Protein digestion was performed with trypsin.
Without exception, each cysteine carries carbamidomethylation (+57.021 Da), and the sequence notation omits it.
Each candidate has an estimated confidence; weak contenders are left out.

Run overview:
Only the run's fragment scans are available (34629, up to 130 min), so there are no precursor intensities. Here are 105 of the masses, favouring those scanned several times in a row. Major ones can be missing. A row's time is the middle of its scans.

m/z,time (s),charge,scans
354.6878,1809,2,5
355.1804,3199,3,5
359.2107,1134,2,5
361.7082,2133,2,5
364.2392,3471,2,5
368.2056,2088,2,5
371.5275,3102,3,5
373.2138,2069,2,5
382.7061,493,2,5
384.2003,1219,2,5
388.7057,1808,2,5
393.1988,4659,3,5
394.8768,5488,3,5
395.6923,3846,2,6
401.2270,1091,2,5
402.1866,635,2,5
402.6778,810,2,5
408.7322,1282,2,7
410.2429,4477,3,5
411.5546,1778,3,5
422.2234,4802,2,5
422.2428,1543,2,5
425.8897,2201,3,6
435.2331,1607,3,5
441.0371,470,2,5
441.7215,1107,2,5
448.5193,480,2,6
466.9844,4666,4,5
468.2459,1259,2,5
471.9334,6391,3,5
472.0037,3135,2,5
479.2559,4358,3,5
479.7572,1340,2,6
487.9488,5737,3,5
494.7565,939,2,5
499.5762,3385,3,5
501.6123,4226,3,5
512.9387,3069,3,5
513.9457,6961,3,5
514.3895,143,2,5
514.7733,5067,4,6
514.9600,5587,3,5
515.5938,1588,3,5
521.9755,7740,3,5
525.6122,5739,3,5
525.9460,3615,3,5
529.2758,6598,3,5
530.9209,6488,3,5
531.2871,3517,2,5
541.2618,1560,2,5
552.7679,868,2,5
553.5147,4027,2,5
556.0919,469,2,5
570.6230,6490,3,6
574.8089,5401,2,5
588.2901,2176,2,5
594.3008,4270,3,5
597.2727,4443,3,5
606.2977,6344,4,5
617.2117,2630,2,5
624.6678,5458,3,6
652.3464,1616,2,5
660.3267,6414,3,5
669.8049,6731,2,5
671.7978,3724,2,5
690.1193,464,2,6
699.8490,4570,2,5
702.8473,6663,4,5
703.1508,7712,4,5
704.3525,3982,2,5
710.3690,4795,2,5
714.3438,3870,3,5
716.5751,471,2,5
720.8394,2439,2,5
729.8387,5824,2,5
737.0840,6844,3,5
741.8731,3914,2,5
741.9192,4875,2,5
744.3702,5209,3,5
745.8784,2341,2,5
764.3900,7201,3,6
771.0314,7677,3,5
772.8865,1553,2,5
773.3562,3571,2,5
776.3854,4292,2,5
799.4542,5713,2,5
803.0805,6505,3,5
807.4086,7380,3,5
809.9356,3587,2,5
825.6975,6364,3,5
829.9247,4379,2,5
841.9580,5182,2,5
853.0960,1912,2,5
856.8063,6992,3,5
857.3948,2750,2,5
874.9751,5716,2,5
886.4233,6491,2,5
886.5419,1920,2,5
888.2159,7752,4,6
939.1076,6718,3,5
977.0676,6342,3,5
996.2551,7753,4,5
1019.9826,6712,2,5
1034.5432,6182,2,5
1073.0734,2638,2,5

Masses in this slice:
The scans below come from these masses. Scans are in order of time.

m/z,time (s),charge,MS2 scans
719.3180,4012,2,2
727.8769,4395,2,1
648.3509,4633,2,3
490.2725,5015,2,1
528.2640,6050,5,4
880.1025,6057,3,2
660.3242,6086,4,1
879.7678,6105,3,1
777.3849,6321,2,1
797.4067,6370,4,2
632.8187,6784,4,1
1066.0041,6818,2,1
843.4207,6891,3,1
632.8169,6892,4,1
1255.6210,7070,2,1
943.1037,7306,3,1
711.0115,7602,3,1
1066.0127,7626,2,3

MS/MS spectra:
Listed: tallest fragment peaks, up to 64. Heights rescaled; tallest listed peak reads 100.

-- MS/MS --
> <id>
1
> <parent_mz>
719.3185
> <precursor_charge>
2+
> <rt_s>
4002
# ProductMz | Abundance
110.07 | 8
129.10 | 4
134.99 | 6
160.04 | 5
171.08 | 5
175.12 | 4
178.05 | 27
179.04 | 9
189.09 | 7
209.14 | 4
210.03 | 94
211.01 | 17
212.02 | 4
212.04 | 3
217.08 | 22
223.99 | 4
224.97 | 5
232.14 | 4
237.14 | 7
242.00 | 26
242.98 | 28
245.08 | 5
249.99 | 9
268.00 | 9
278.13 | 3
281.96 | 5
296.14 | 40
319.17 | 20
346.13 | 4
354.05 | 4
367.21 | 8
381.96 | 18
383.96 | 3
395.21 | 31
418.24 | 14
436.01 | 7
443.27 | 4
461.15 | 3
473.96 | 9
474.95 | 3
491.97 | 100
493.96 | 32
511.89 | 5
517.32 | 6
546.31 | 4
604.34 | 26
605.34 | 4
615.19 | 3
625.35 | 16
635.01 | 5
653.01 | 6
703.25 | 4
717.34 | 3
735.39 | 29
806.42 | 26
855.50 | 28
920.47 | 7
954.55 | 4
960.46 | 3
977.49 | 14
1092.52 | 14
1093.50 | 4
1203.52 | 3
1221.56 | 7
Interpretation: TDEDGNAMSVVSGR (0.99)
Peak identities: y1 175.12; y2 232.14; y3 319.17; y4 418.24; y5 517.32; y6 604.34; y7 735.39; y8 806.42; y9 920.47; y10 977.49; y11 1092.52; y12 1221.56; b2 217.08; b3 346.13; b4 461.15; b7 703.25; y8-NH3++ 395.21; y10-NH3 960.46; b6-NH3 615.19; a2 189.09

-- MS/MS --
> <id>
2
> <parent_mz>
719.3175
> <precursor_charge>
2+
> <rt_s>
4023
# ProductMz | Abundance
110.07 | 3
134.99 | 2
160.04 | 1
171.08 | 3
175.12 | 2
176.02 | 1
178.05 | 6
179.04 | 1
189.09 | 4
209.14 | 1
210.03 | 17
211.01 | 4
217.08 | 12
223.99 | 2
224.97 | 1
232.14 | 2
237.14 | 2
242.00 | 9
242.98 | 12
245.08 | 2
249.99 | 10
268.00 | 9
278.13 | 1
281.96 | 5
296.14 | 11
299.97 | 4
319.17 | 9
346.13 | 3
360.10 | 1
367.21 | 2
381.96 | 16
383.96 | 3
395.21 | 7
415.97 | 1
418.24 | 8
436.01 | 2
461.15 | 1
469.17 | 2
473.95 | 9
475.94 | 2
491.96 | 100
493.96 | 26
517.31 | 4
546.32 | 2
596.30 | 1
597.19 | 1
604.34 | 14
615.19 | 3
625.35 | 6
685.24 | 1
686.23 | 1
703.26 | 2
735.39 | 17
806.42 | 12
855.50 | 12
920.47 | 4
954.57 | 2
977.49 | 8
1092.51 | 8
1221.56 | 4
The same precursor as scan 1 and at about the same time. The peaks in common include scan 1's y5, y6, y7, y8, y9, y10, y11 and y12.
Interpretation: TDEDGNAMSVVSGR (0.99)
Peak identities: y1 175.12; y2 232.14; y3 319.17; y4 418.24; y5 517.31; y6 604.34; y7 735.39; y8 806.42; y9 920.47; y10 977.49; y11 1092.51; y12 1221.56; b2 217.08; b3 346.13; b4 461.15; b7 703.26; y8-NH3++ 395.21; b6-NH3 615.19; b7-H2O 685.24; b7-NH3 686.23; a2 189.09; internal DED 360.10

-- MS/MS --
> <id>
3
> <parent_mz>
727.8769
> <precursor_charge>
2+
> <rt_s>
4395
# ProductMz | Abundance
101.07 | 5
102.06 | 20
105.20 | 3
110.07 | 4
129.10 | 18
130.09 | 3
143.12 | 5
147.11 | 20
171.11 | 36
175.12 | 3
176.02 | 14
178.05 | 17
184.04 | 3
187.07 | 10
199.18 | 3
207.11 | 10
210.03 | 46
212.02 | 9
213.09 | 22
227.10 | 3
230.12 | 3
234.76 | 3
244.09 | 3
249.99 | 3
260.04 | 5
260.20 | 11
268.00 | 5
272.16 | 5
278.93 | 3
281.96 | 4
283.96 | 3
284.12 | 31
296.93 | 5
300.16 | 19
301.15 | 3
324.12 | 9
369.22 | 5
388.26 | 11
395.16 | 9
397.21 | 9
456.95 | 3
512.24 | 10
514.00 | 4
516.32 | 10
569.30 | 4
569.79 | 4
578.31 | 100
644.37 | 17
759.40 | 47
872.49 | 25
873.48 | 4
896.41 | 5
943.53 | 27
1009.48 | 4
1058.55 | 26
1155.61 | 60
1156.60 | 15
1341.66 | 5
Interpretation: LGQ[+0.9840]PDALDQQGALK (0.99)
Peak identities: y1 147.11; y2 260.20; y4 388.26; y5 516.32; y6 644.37; y7 759.40; y8 872.49; y9 943.53; y10 1058.55; y11 1155.61; y11++ 578.31; y13 1341.66; b2 171.11; b3 300.16; b4 397.21; b5 512.24; y1-H2O 129.10; y1-NH3 130.09; y11-H2O++ 569.30; y11-NH3++ 569.79; a2 143.12; a3 272.16; a4 369.22; internal GQ[+0.9840] 187.07; internal PD 213.09; internal Q[+0.9840]P 227.10; internal DQ 244.09; internal GQ[+0.9840]P 284.12; imm(Q) 101.07

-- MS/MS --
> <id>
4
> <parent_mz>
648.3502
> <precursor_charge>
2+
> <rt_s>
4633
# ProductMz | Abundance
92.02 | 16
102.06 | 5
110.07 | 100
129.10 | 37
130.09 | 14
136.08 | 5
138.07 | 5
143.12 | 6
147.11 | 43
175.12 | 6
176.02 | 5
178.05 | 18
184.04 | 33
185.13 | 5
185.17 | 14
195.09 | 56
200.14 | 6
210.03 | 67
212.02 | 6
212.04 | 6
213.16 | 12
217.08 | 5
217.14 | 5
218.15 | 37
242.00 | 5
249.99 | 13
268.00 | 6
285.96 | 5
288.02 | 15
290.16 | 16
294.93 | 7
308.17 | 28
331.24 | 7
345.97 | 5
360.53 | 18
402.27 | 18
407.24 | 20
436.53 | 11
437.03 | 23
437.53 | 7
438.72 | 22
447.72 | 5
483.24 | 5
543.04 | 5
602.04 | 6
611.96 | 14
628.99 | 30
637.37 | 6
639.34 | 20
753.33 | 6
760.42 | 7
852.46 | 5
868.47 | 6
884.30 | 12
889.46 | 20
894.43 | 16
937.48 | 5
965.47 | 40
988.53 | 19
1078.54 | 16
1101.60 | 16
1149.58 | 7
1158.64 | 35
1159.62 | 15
Interpretation: HGLVEQTEALAK (0.99)
Peak identities: y1 147.11; y2 218.15; y3 331.24; y4 402.27; y7 760.42; y8 889.46; y9 988.53; y10 1101.60; y11 1158.64; b2 195.09; b3 308.17; b4 407.24; b8 894.43; b8++ 447.72; b9 965.47; b9++ 483.24; b10 1078.54; b11 1149.58; y1-H2O 129.10; y1-NH3 130.09; y2-H2O 200.14; b3-H2O 290.16; b8-H2O++ 438.72; a9 937.48; precursor-H2O++ 639.34; internal AL 185.13; internal LV-CO 185.17; internal LV 213.16; imm(E) 102.06; imm(H) 110.07

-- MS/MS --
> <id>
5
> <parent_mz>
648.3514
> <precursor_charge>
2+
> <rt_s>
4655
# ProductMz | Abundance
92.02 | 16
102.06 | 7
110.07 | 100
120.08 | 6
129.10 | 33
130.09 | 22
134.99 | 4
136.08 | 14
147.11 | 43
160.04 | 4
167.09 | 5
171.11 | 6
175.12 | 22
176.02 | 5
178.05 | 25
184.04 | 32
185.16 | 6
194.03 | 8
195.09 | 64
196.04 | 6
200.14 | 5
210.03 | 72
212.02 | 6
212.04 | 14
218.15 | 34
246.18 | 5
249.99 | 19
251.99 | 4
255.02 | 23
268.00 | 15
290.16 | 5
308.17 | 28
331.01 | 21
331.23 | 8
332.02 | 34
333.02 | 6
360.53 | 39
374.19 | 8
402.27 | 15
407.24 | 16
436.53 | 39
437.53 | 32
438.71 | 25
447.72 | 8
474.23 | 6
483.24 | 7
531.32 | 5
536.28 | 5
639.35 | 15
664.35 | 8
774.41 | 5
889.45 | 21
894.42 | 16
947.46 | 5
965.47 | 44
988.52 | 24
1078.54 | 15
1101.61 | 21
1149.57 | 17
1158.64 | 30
The same precursor as scan 4 and at about the same time. Shared peaks include scan 4's y1, y2, y3, y4, y8, y9, y10 and y11.
Interpretation: HGLVEQTEALAK (0.99)
Peak identities: y1 147.11; y2 218.15; y3 331.23; y4 402.27; y5 531.32; y8 889.45; y9 988.52; y10 1101.61; y11 1158.64; b2 195.09; b3 308.17; b4 407.24; b5 536.28; b6 664.35; b8 894.42; b8++ 447.72; b9 965.47; b9++ 483.24; b10 1078.54; b11 1149.57; y1-H2O 129.10; y1-NH3 130.09; y2-H2O 200.14; b3-H2O 290.16; b7-H2O++ 374.19; b8-H2O++ 438.71; b9-H2O 947.46; b9-H2O++ 474.23; a2 167.09; precursor-H2O++ 639.35; internal GL 171.11; imm(E) 102.06; imm(H) 110.07

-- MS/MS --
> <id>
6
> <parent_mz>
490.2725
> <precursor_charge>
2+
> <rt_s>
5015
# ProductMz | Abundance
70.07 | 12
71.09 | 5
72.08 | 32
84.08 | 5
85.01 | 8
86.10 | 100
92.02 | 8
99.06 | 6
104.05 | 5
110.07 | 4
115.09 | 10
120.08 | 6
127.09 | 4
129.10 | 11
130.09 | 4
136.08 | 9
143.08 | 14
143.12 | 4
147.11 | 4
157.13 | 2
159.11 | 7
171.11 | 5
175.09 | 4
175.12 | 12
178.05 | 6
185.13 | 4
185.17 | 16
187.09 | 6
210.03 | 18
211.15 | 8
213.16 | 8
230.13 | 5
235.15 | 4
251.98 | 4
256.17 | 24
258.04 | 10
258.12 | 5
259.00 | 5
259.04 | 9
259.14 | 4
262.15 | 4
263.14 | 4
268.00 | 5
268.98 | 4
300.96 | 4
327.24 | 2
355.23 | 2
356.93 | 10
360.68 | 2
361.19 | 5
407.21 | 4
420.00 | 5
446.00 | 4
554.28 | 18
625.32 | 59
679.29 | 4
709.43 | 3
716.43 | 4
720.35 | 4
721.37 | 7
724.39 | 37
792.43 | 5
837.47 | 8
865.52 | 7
Interpretation: AALVAFMTR (0.99)
Peak identities: y1 175.12; y3 407.21; y4 554.28; y5 625.32; y6 724.39; y7 837.47; b2 143.08; b3 256.17; b4 355.23; y2-NH3 259.14; a2 115.09; a4 327.24; internal VA-CO 143.12; internal AL-CO 157.13; internal VA 171.11; internal AL 185.13; internal LV-CO 185.17; internal LV 213.16; imm(V) 72.08; imm(L/I) 86.10; imm(M) 104.05; imm(F) 120.08

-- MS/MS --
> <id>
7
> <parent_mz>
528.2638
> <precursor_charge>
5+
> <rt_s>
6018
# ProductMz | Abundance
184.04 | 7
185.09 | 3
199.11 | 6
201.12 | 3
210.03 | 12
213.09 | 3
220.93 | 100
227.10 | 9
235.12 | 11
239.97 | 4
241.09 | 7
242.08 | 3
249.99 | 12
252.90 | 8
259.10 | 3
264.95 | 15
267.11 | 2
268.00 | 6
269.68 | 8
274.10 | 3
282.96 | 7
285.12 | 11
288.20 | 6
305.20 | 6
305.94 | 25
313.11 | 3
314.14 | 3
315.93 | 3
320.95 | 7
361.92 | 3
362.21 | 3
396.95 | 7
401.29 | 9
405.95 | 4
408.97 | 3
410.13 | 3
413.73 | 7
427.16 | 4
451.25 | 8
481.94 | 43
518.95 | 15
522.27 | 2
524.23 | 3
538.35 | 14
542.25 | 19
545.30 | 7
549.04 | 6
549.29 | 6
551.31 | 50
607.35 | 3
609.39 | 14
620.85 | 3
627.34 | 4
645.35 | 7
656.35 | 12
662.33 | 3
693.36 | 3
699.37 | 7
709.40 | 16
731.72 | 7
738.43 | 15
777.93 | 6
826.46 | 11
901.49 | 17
Interpretation: GNSADPESLDPHKTSTVYEAHILR (0.99)
Peak identities: y2 288.20; y3 401.29; y4 538.35; y4++ 269.68; y5 609.39; y5++ 305.20; y6 738.43; y7 901.49; y7++ 451.25; y9++ 551.31; y11++ 645.35; y12++ 709.40; y13++ 777.93; y13+++ 518.95; y14++ 826.46; y16+++ 627.34; y17+++ 656.35; y18+++ 699.37; y19+++ 731.72; b3 259.10; b3-H2O 241.09; b3-NH3 242.08; b4-NH3 313.11; b5-H2O 427.16; internal SAD 274.10; internal PES 314.14; internal PESLD 542.25

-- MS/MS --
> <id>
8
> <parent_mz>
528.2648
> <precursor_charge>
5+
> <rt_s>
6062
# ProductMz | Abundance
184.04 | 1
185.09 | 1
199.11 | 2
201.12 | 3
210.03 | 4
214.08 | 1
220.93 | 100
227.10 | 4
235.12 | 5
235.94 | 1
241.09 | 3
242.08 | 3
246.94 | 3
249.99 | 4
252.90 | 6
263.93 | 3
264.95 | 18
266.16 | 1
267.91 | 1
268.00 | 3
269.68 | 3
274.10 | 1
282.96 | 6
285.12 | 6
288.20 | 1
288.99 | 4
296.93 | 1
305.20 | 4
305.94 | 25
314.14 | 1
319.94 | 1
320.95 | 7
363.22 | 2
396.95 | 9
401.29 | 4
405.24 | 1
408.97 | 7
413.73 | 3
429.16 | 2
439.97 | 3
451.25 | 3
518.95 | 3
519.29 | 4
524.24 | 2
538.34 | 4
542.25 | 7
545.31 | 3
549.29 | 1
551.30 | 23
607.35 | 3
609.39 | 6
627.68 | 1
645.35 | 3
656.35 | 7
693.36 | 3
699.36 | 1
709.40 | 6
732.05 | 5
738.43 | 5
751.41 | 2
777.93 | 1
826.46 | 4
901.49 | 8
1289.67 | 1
Same precursor as scan 7. Shared peaks include that scan's y9++, y11++, y12++, y13++, y13+++, y14++, y17+++ and y18+++.
Interpretation: GNSADPESLDPHKTSTVYEAHILR (0.99)
Peak identities: y2 288.20; y3 401.29; y4 538.34; y4++ 269.68; y5 609.39; y5++ 305.20; y6 738.43; y7 901.49; y7++ 451.25; y9++ 551.30; y11 1289.67; y11++ 645.35; y12++ 709.40; y13++ 777.93; y13+++ 518.95; y14++ 826.46; y17+++ 656.35; y18+++ 699.36; b3-H2O 241.09; b3-NH3 242.08; internal SAD 274.10; internal PES 314.14; internal PHK 363.22; internal DPES 429.16; internal PESLD 542.25; y13+++ isotope 519.29

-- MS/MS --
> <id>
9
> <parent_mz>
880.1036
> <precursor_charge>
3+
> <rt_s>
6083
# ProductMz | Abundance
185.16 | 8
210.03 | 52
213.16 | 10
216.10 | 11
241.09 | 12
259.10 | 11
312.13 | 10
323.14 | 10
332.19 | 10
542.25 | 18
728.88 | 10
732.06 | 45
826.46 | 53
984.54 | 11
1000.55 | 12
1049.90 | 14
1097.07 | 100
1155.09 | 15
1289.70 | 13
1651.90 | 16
Interpretation: GNSADPESLDPHKTSTVYEAHILR at M+1 (0.60)
Peak identities: y8 1000.55; y11 1289.70; y14 1651.90; y14++ 826.46; y19++ 1097.07; b3 259.10; b3-H2O 241.09; b4-H2O 312.13; internal PESLD 542.25

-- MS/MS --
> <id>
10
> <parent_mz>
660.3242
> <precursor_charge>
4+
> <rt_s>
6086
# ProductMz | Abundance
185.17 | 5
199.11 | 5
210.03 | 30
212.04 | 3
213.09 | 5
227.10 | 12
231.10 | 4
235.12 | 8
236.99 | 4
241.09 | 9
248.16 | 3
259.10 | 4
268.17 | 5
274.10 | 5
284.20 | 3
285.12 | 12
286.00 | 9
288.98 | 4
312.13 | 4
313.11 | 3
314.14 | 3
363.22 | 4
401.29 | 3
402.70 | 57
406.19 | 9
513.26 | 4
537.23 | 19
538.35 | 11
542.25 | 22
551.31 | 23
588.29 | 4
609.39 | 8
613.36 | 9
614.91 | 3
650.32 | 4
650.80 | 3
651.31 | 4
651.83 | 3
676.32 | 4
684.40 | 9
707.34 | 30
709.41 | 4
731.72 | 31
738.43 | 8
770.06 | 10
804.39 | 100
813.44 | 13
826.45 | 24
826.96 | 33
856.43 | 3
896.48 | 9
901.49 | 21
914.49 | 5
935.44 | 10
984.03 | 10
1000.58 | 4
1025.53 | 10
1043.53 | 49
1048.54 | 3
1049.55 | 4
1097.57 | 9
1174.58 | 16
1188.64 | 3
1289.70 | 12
Interpretation: GNSADPESLDPHKTSTVYEAHILR at M+1 (0.80); GN[+0.9840]SADPESLDPHKTSTVYEAHILR (0.10)
The 1 Da shift has two readings: isotope or deamidation.
Peak identities for the first candidate: y3 401.29; y4 538.35; y5 609.39; y6 738.43; y7 901.49; y8 1000.58; y9++ 551.31; y10 1188.64; y11 1289.70; y14++ 826.45; y17++ 984.03; y18++ 1048.54; y19+++ 731.72; y20+++ 770.06; b3 259.10; b3-H2O 241.09; b4-H2O 312.13; b4-NH3 313.11; internal SAD 274.10; internal PES 314.14; internal PHK 363.22; internal PESLD 542.25; y14++ isotope 826.96

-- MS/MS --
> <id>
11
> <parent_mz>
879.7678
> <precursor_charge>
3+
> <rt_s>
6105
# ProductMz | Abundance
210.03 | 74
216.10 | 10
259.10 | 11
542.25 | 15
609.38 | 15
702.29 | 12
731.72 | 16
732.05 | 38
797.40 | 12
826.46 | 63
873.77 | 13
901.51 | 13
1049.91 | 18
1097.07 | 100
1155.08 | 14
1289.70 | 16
Same neutral mass as scan 7, in a different charge state. Shared peaks include that scan's b3, y5, y7 and y14++.
Interpretation: GNSADPESLDPHKTSTVYEAHILR (0.90)
Peak identities: y5 609.38; y7 901.51; y11 1289.70; y14++ 826.46; y19++ 1097.07; b3 259.10; precursor-H2O+++ 873.77; internal PESLD 542.25

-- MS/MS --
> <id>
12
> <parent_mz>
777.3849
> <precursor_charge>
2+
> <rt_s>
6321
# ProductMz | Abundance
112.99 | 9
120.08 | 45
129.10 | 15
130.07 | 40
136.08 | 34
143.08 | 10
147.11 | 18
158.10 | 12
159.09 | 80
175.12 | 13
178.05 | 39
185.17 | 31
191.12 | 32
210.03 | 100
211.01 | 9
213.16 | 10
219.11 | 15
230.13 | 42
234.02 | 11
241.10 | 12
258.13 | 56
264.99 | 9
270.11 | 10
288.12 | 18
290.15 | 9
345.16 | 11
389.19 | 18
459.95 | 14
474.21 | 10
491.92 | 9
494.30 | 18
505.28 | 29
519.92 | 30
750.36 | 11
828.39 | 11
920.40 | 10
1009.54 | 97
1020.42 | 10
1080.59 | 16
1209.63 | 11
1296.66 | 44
Interpretation: WASEAPDGFVYALK (0.90)
Peak identities: y1 147.11; y4 494.30; y9 1009.54; y9++ 505.28; y10 1080.59; y11 1209.63; y12 1296.66; b2 258.13; b3 345.16; b4 474.21; y1-H2O 129.10; a2 230.13; internal PDG 270.11; internal ASE 288.12; imm(F) 120.08; imm(Y) 136.08; imm(W) 159.09

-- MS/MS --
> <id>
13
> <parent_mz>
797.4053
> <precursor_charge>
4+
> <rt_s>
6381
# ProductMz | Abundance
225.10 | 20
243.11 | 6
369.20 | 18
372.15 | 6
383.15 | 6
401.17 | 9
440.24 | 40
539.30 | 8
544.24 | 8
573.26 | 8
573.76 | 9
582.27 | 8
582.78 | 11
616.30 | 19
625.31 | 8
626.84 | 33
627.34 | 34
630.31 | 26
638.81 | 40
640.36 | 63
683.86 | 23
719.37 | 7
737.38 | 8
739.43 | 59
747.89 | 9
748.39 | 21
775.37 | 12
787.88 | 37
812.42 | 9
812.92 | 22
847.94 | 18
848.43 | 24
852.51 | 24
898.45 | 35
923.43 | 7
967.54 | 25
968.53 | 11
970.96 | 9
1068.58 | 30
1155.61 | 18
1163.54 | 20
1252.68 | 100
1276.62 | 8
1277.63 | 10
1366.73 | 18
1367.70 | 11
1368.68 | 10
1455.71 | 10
Interpretation: unidentified

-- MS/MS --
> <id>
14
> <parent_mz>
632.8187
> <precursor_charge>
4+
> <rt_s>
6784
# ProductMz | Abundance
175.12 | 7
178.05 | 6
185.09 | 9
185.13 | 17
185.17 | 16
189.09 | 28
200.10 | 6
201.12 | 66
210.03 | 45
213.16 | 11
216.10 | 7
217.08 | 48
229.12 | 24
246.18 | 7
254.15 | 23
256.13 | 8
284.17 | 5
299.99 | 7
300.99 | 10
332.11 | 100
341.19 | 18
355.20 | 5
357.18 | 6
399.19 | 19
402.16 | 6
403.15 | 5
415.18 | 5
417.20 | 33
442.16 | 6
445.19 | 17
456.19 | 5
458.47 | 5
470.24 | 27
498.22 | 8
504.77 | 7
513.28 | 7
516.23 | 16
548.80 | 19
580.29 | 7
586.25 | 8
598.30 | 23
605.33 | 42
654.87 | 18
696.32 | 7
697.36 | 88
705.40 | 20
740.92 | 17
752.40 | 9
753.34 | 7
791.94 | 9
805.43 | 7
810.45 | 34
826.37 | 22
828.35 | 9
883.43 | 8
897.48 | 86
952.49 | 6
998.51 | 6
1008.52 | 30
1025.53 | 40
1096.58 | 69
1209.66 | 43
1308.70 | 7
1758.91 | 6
Interpretation: TN[+0.9840]DIAGDGTTTATVLAQSIVQEGHK (0.95)
Peak identities: y2 284.17; y3 341.19; y4 470.24; y5 598.30; y5+++ 200.10; y6 697.36; y7 810.45; y8 897.48; y9 1025.53; y9++ 513.28; y10 1096.58; y10++ 548.80; y11 1209.66; y11++ 605.33; y12++ 654.87; y13++ 705.40; y14++ 740.92; b2 217.08; b3 332.11; b4 445.19; b5 516.23; y5-H2O 580.29; y9-NH3 1008.52; y9-NH3++ 504.77; y20-NH3++ 998.51; b5-H2O 498.22; b9-H2O 828.35; a2 189.09; a4 417.20; internal IA 185.13; internal VL-CO 185.17; internal TV 201.12; internal VL 213.16; internal QS 216.10; internal DI 229.12; internal VQE 357.18; internal N[+0.9840]DIA 415.18

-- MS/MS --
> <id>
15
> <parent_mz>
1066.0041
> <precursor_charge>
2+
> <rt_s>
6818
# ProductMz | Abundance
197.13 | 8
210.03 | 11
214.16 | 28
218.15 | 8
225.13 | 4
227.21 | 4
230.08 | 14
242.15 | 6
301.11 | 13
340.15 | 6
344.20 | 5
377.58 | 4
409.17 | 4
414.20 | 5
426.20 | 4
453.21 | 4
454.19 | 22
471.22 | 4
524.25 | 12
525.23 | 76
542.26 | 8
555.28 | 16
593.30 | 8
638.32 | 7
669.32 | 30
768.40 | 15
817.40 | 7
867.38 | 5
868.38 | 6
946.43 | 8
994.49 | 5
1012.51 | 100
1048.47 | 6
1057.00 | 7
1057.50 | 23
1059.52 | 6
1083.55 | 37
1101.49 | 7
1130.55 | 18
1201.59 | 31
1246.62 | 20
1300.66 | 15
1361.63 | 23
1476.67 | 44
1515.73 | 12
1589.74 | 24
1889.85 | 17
Interpretation: QIDNALDDYAPFVNSSYAK (0.99)
Peak identities: y2 218.15; y5 555.28; y6 669.32; y7 768.40; y9 1012.51; y10 1083.55; y11 1246.62; y12 1361.63; y13 1476.67; y14 1589.74; y17 1889.85; b2 242.15; b4 471.22; b5 542.26; b9 1048.47; y9-H2O 994.49; b2-NH3 225.13; b3-NH3 340.15; b4-H2O 453.21; b4-NH3 454.19; b5-H2O 524.25; b5-NH3 525.23; b6-NH3 638.32; b8-H2O 867.38; b8-NH3 868.38; b10-H2O 1101.49; a2 214.16; precursor-H2O++ 1057.00; precursor-NH3++ 1057.50; internal DN 230.08; internal DNA 301.11; internal PFV 344.20; internal SSYA 409.17; internal IDNA 414.20

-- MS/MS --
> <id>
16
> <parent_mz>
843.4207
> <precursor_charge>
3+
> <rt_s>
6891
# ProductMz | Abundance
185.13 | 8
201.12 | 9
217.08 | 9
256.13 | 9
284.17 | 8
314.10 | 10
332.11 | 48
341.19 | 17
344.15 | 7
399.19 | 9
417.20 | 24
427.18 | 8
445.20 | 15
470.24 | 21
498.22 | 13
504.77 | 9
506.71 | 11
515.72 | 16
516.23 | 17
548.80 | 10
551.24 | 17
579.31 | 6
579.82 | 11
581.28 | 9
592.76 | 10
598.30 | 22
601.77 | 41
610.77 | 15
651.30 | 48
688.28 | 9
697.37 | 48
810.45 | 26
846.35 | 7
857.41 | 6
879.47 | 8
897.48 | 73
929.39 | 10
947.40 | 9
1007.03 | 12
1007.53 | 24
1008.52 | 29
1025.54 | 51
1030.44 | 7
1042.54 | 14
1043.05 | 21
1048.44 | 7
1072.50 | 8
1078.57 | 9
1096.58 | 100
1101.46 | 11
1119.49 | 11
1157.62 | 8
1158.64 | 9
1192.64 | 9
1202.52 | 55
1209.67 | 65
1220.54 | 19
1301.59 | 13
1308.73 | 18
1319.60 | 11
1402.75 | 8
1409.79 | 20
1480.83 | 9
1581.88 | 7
The same neutral mass as scan 14, in a different charge state, but 2 min later. Recurring here: that scan's y5, y6, y7, y8, y9, y10, y10++ and y11.
Interpretation: TN[+0.9840]DIAGDGTTTATVLAQSIVQEGHK (0.98)
Peak identities: y2 284.17; y3 341.19; y4 470.24; y5 598.30; y6 697.37; y7 810.45; y8 897.48; y9 1025.54; y10 1096.58; y10++ 548.80; y11 1209.67; y12 1308.73; y13 1409.79; y14 1480.83; y15 1581.88; y20++ 1007.03; y21++ 1042.54; b2 217.08; b3 332.11; b4 445.20; b5 516.23; b7 688.28; b9 846.35; b10 947.40; b11 1048.44; b12 1119.49; b13 1220.54; b14 1319.60; y5-NH3 581.28; y8-H2O 879.47; y9-H2O 1007.53; y9-NH3 1008.52; y9-NH3++ 504.77; y10-H2O 1078.57; y11-NH3 1192.64; b3-H2O 314.10; b4-H2O 427.18; b5-H2O 498.22; b10-H2O 929.39; b11-H2O 1030.44; b13-H2O 1202.52; b14-H2O 1301.59; a4 417.20; internal IA 185.13; internal TV 201.12; internal N[+0.9840]DI 344.15; y21++ isotope 1043.05

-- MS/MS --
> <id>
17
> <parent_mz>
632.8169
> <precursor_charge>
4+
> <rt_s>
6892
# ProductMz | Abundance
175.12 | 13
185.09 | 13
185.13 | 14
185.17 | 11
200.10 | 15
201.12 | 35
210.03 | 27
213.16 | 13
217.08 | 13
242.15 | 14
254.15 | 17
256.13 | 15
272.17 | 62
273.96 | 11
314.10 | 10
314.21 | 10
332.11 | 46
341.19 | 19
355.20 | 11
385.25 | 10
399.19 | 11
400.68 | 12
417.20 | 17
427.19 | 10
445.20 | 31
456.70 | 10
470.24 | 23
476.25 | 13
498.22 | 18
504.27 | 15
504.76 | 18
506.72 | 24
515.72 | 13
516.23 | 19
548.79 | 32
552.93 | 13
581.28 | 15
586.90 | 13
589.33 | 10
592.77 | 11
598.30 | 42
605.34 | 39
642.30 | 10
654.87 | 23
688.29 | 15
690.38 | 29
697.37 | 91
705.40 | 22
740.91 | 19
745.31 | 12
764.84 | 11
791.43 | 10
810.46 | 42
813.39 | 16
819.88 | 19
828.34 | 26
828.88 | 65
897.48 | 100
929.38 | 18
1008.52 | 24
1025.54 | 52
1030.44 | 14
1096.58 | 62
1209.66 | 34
The same neutral mass as scan 16, in a different charge state and at about the same time. Recurring here: that scan's y5, y6, y7, y8, y9, y10, y10++ and y11.
Interpretation: TN[+0.9840]DIAGDGTTTATVLAQSIVQEGHK (0.98)
Peak identities: y3 341.19; y4 470.24; y5 598.30; y5+++ 200.10; y6 697.37; y7 810.46; y8 897.48; y9 1025.54; y10 1096.58; y10++ 548.79; y11 1209.66; y11++ 605.34; y12++ 654.87; y13++ 705.40; y14++ 740.91; y15++ 791.43; b2 217.08; b3 332.11; b4 445.20; b5 516.23; b7 688.29; b8 745.31; y5-NH3 581.28; y9-NH3 1008.52; y9-H2O++ 504.27; y9-NH3++ 504.76; b3-H2O 314.10; b4-H2O 427.19; b5-H2O 498.22; b9-H2O 828.34; b10-H2O 929.38; b11-H2O 1030.44; a4 417.20; internal IA 185.13; internal VL-CO 185.17; internal TV 201.12; internal VL 213.16; internal IAG 242.15; internal TVL 314.21; internal ATVL 385.25

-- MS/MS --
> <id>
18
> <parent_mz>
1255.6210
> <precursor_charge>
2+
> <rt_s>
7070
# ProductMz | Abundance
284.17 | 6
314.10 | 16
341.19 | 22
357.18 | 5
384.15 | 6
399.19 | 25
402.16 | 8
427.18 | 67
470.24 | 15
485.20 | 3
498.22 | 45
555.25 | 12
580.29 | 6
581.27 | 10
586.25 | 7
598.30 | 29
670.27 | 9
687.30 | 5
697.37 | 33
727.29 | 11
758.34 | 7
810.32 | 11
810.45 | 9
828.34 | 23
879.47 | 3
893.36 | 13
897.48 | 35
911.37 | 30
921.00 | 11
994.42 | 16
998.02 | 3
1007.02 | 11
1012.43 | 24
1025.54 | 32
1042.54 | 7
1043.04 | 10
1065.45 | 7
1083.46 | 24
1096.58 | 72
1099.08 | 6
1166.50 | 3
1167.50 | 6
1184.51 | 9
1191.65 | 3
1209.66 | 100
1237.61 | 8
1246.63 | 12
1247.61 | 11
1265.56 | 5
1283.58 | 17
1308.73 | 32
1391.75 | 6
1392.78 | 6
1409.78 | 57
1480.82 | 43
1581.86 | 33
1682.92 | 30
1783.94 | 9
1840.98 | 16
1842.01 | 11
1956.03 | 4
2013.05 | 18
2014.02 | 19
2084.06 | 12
Against scan 17, this peptide measures about 18.01 Da lighter. The peaks in common include scan 17's y4, y5, y6, y7, y8, y9, y10 and y11. Moved by the same mass: that scan's b3 to 314.10, b4 to 427.18, b5 to 498.22, b7 to 670.27, b8 to 727.29.
Interpretation: TN[-17.0265]DIAGDGTTTATVLAQSIVQEGHK (0.70)
Peak identities: y2 284.17; y3 341.19; y4 470.24; y5 598.30; y6 697.37; y7 810.45; y8 897.48; y9 1025.54; y10 1096.58; y11 1209.66; y12 1308.73; y13 1409.78; y14 1480.82; y15 1581.86; y16 1682.92; y18 1840.98; y18++ 921.00; y20 2013.05; y20++ 1007.02; y21 2084.06; y21++ 1042.54; y22++ 1099.08; b3 314.10; b4 427.18; b5 498.22; b6 555.25; b7 670.27; b8 727.29; b9 828.34; y5-H2O 580.29; y5-NH3 581.27; y8-H2O 879.47; y11-H2O 1191.65; y20-H2O++ 998.02; b10-H2O 911.37; b11-H2O 1012.43; b12-H2O 1083.46; b13-H2O 1184.51; b14-H2O 1283.58; a4 399.19; precursor-H2O++ 1246.63; internal VQE 357.18; y21++ isotope 1043.04

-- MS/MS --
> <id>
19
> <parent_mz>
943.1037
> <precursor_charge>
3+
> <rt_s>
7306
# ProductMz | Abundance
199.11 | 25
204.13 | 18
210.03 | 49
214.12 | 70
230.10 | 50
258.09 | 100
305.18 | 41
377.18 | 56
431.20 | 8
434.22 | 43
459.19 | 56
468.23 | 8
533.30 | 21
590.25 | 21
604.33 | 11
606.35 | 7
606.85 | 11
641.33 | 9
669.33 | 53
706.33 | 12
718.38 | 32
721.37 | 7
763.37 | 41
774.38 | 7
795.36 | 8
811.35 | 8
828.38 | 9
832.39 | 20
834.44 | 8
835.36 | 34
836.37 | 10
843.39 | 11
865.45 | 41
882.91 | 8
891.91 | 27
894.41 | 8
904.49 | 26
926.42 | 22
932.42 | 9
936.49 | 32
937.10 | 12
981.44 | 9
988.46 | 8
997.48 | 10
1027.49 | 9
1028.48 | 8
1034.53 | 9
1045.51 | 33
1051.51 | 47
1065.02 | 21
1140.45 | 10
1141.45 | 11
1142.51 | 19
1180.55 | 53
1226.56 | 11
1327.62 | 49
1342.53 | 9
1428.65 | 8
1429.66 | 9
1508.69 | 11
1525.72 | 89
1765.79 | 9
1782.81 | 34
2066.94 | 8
Interpretation: NVYPTMEPLPCPTFEDAFNAVETGK (0.99)
Peak identities: y2 204.13; y3 305.18; y4 434.22; y5 533.30; y6 604.33; y7 718.38; y8 865.45; y9 936.49; y10 1051.51; y11 1180.55; y12 1327.62; y14 1525.72; y14++ 763.37; y15++ 843.39; y16 1782.81; y16++ 891.91; b2 214.12; b3 377.18; b6 706.33; b8 932.42; b9 1045.51; y14-NH3 1508.69; y16-NH3 1765.79; y16-H2O++ 882.91; y18-NH3++ 988.46; b9-H2O 1027.49; b9-NH3 1028.48; precursor-H2O+++ 937.10; internal PT 199.11; internal PC-CO 230.10; internal PC 258.09; internal PTME 459.19; internal PLPC 468.23; internal PTFED 590.25; internal PTMEPL 669.33

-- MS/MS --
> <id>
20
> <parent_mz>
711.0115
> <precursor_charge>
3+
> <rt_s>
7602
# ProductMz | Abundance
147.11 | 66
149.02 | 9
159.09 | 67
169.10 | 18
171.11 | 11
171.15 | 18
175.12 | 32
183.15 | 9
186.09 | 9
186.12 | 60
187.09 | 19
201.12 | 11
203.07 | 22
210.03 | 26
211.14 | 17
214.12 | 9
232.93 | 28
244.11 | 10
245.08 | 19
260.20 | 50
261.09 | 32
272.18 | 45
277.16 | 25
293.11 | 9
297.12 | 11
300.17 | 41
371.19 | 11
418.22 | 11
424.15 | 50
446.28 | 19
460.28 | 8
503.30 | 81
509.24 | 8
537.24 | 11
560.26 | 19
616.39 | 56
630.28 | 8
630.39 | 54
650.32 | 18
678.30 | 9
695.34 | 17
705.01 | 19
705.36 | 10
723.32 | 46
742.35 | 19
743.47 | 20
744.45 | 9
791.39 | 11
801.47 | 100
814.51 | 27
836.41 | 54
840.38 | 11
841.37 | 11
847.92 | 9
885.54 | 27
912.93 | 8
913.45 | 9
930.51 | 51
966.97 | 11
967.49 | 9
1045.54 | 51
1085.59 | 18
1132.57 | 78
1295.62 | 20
Interpretation: LWMEYLYSDEGQLGWLK (0.99)
Peak identities: y1 147.11; y2 260.20; y3 446.28; y4 503.30; y5 616.39; y6 744.45; y7 801.47; y8 930.51; y9 1045.54; y10 1132.57; y11 1295.62; b2 300.17; b4 560.26; b5 723.32; b6 836.41; a2 272.18; precursor-H2O+++ 705.01; internal LG 171.11; internal GQ 186.09; internal SD 203.07; internal GW 244.11; internal DE 245.08; internal ME 261.09; internal YL 277.16; internal EY 293.11; internal MEY 424.15; internal MEYL 537.24; imm(W) 159.09

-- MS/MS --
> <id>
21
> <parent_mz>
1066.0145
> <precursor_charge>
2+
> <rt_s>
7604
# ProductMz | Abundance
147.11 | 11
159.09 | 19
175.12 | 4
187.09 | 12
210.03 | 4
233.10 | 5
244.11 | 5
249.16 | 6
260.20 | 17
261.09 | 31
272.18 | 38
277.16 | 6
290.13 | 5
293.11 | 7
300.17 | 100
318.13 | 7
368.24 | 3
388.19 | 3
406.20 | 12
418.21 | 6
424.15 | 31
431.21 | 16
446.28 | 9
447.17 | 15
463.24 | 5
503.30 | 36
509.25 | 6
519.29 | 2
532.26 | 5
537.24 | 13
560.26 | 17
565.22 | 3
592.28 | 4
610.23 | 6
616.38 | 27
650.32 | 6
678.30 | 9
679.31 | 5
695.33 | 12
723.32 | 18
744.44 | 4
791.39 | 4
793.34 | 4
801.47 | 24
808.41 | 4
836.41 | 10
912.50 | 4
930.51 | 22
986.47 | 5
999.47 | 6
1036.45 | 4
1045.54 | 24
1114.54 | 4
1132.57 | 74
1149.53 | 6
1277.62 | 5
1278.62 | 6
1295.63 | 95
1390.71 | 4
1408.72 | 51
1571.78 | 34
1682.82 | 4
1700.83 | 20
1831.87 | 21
The same neutral mass as scan 20, at another charge and at about the same time. The peaks in common include scan 20's y4, y5, y6, y7, y8, y9, y10 and y11.
Interpretation: LWMEYLYSDEGQLGWLK (0.99)
Peak identities: y1 147.11; y2 260.20; y3 446.28; y4 503.30; y5 616.38; y6 744.44; y7 801.47; y8 930.51; y9 1045.54; y10 1132.57; y11 1295.63; y12 1408.72; y13 1571.78; y14 1700.83; y15 1831.87; b2 300.17; b3 431.21; b4 560.26; b5 723.32; b6 836.41; b7 999.47; y8-H2O 912.50; y11-H2O 1277.62; y12-H2O 1390.71; y14-H2O 1682.82; a2 272.18; a4 532.26; a5 695.33; a6 808.41; internal ME-CO 233.10; internal GW 244.11; internal YL-CO 249.16; internal ME 261.09; internal YL 277.16; internal WM-CO 290.13; internal EY 293.11; internal WM 318.13; internal EYL-H2O 388.19; internal EYL 406.20; internal MEY 424.15; internal WME 447.17; internal MEYL 537.24; internal WMEY 610.23; imm(W) 159.09; y11-H2O isotope 1278.62

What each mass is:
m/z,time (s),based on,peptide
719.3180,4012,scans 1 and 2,TDEDGNAMSVVSGR
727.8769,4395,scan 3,LGQ[+0.9840]PDALDQQGALK
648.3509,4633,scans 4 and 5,HGLVEQTEALAK
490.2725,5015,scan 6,AALVAFMTR
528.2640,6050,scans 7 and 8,GNSADPESLDPHKTSTVYEAHILR
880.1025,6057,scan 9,GNSADPESLDPHKTSTVYEAHILR at M+1 (uncertain)
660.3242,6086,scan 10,GNSADPESLDPHKTSTVYEAHILR at M+1 (uncertain)
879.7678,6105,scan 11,GNSADPESLDPHKTSTVYEAHILR
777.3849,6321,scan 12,WASEAPDGFVYALK
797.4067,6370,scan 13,no label
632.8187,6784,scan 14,TN[+0.9840]DIAGDGTTTATVLAQSIVQEGHK
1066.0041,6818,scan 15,QIDNALDDYAPFVNSSYAK
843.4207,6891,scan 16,TN[+0.9840]DIAGDGTTTATVLAQSIVQEGHK
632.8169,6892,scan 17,TN[+0.9840]DIAGDGTTTATVLAQSIVQEGHK
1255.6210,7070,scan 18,TN[-17.0265]DIAGDGTTTATVLAQSIVQEGHK (uncertain)
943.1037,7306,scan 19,NVYPTMEPLPCPTFEDAFNAVETGK
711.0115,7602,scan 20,LWMEYLYSDEGQLGWLK
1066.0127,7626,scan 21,LWMEYLYSDEGQLGWLK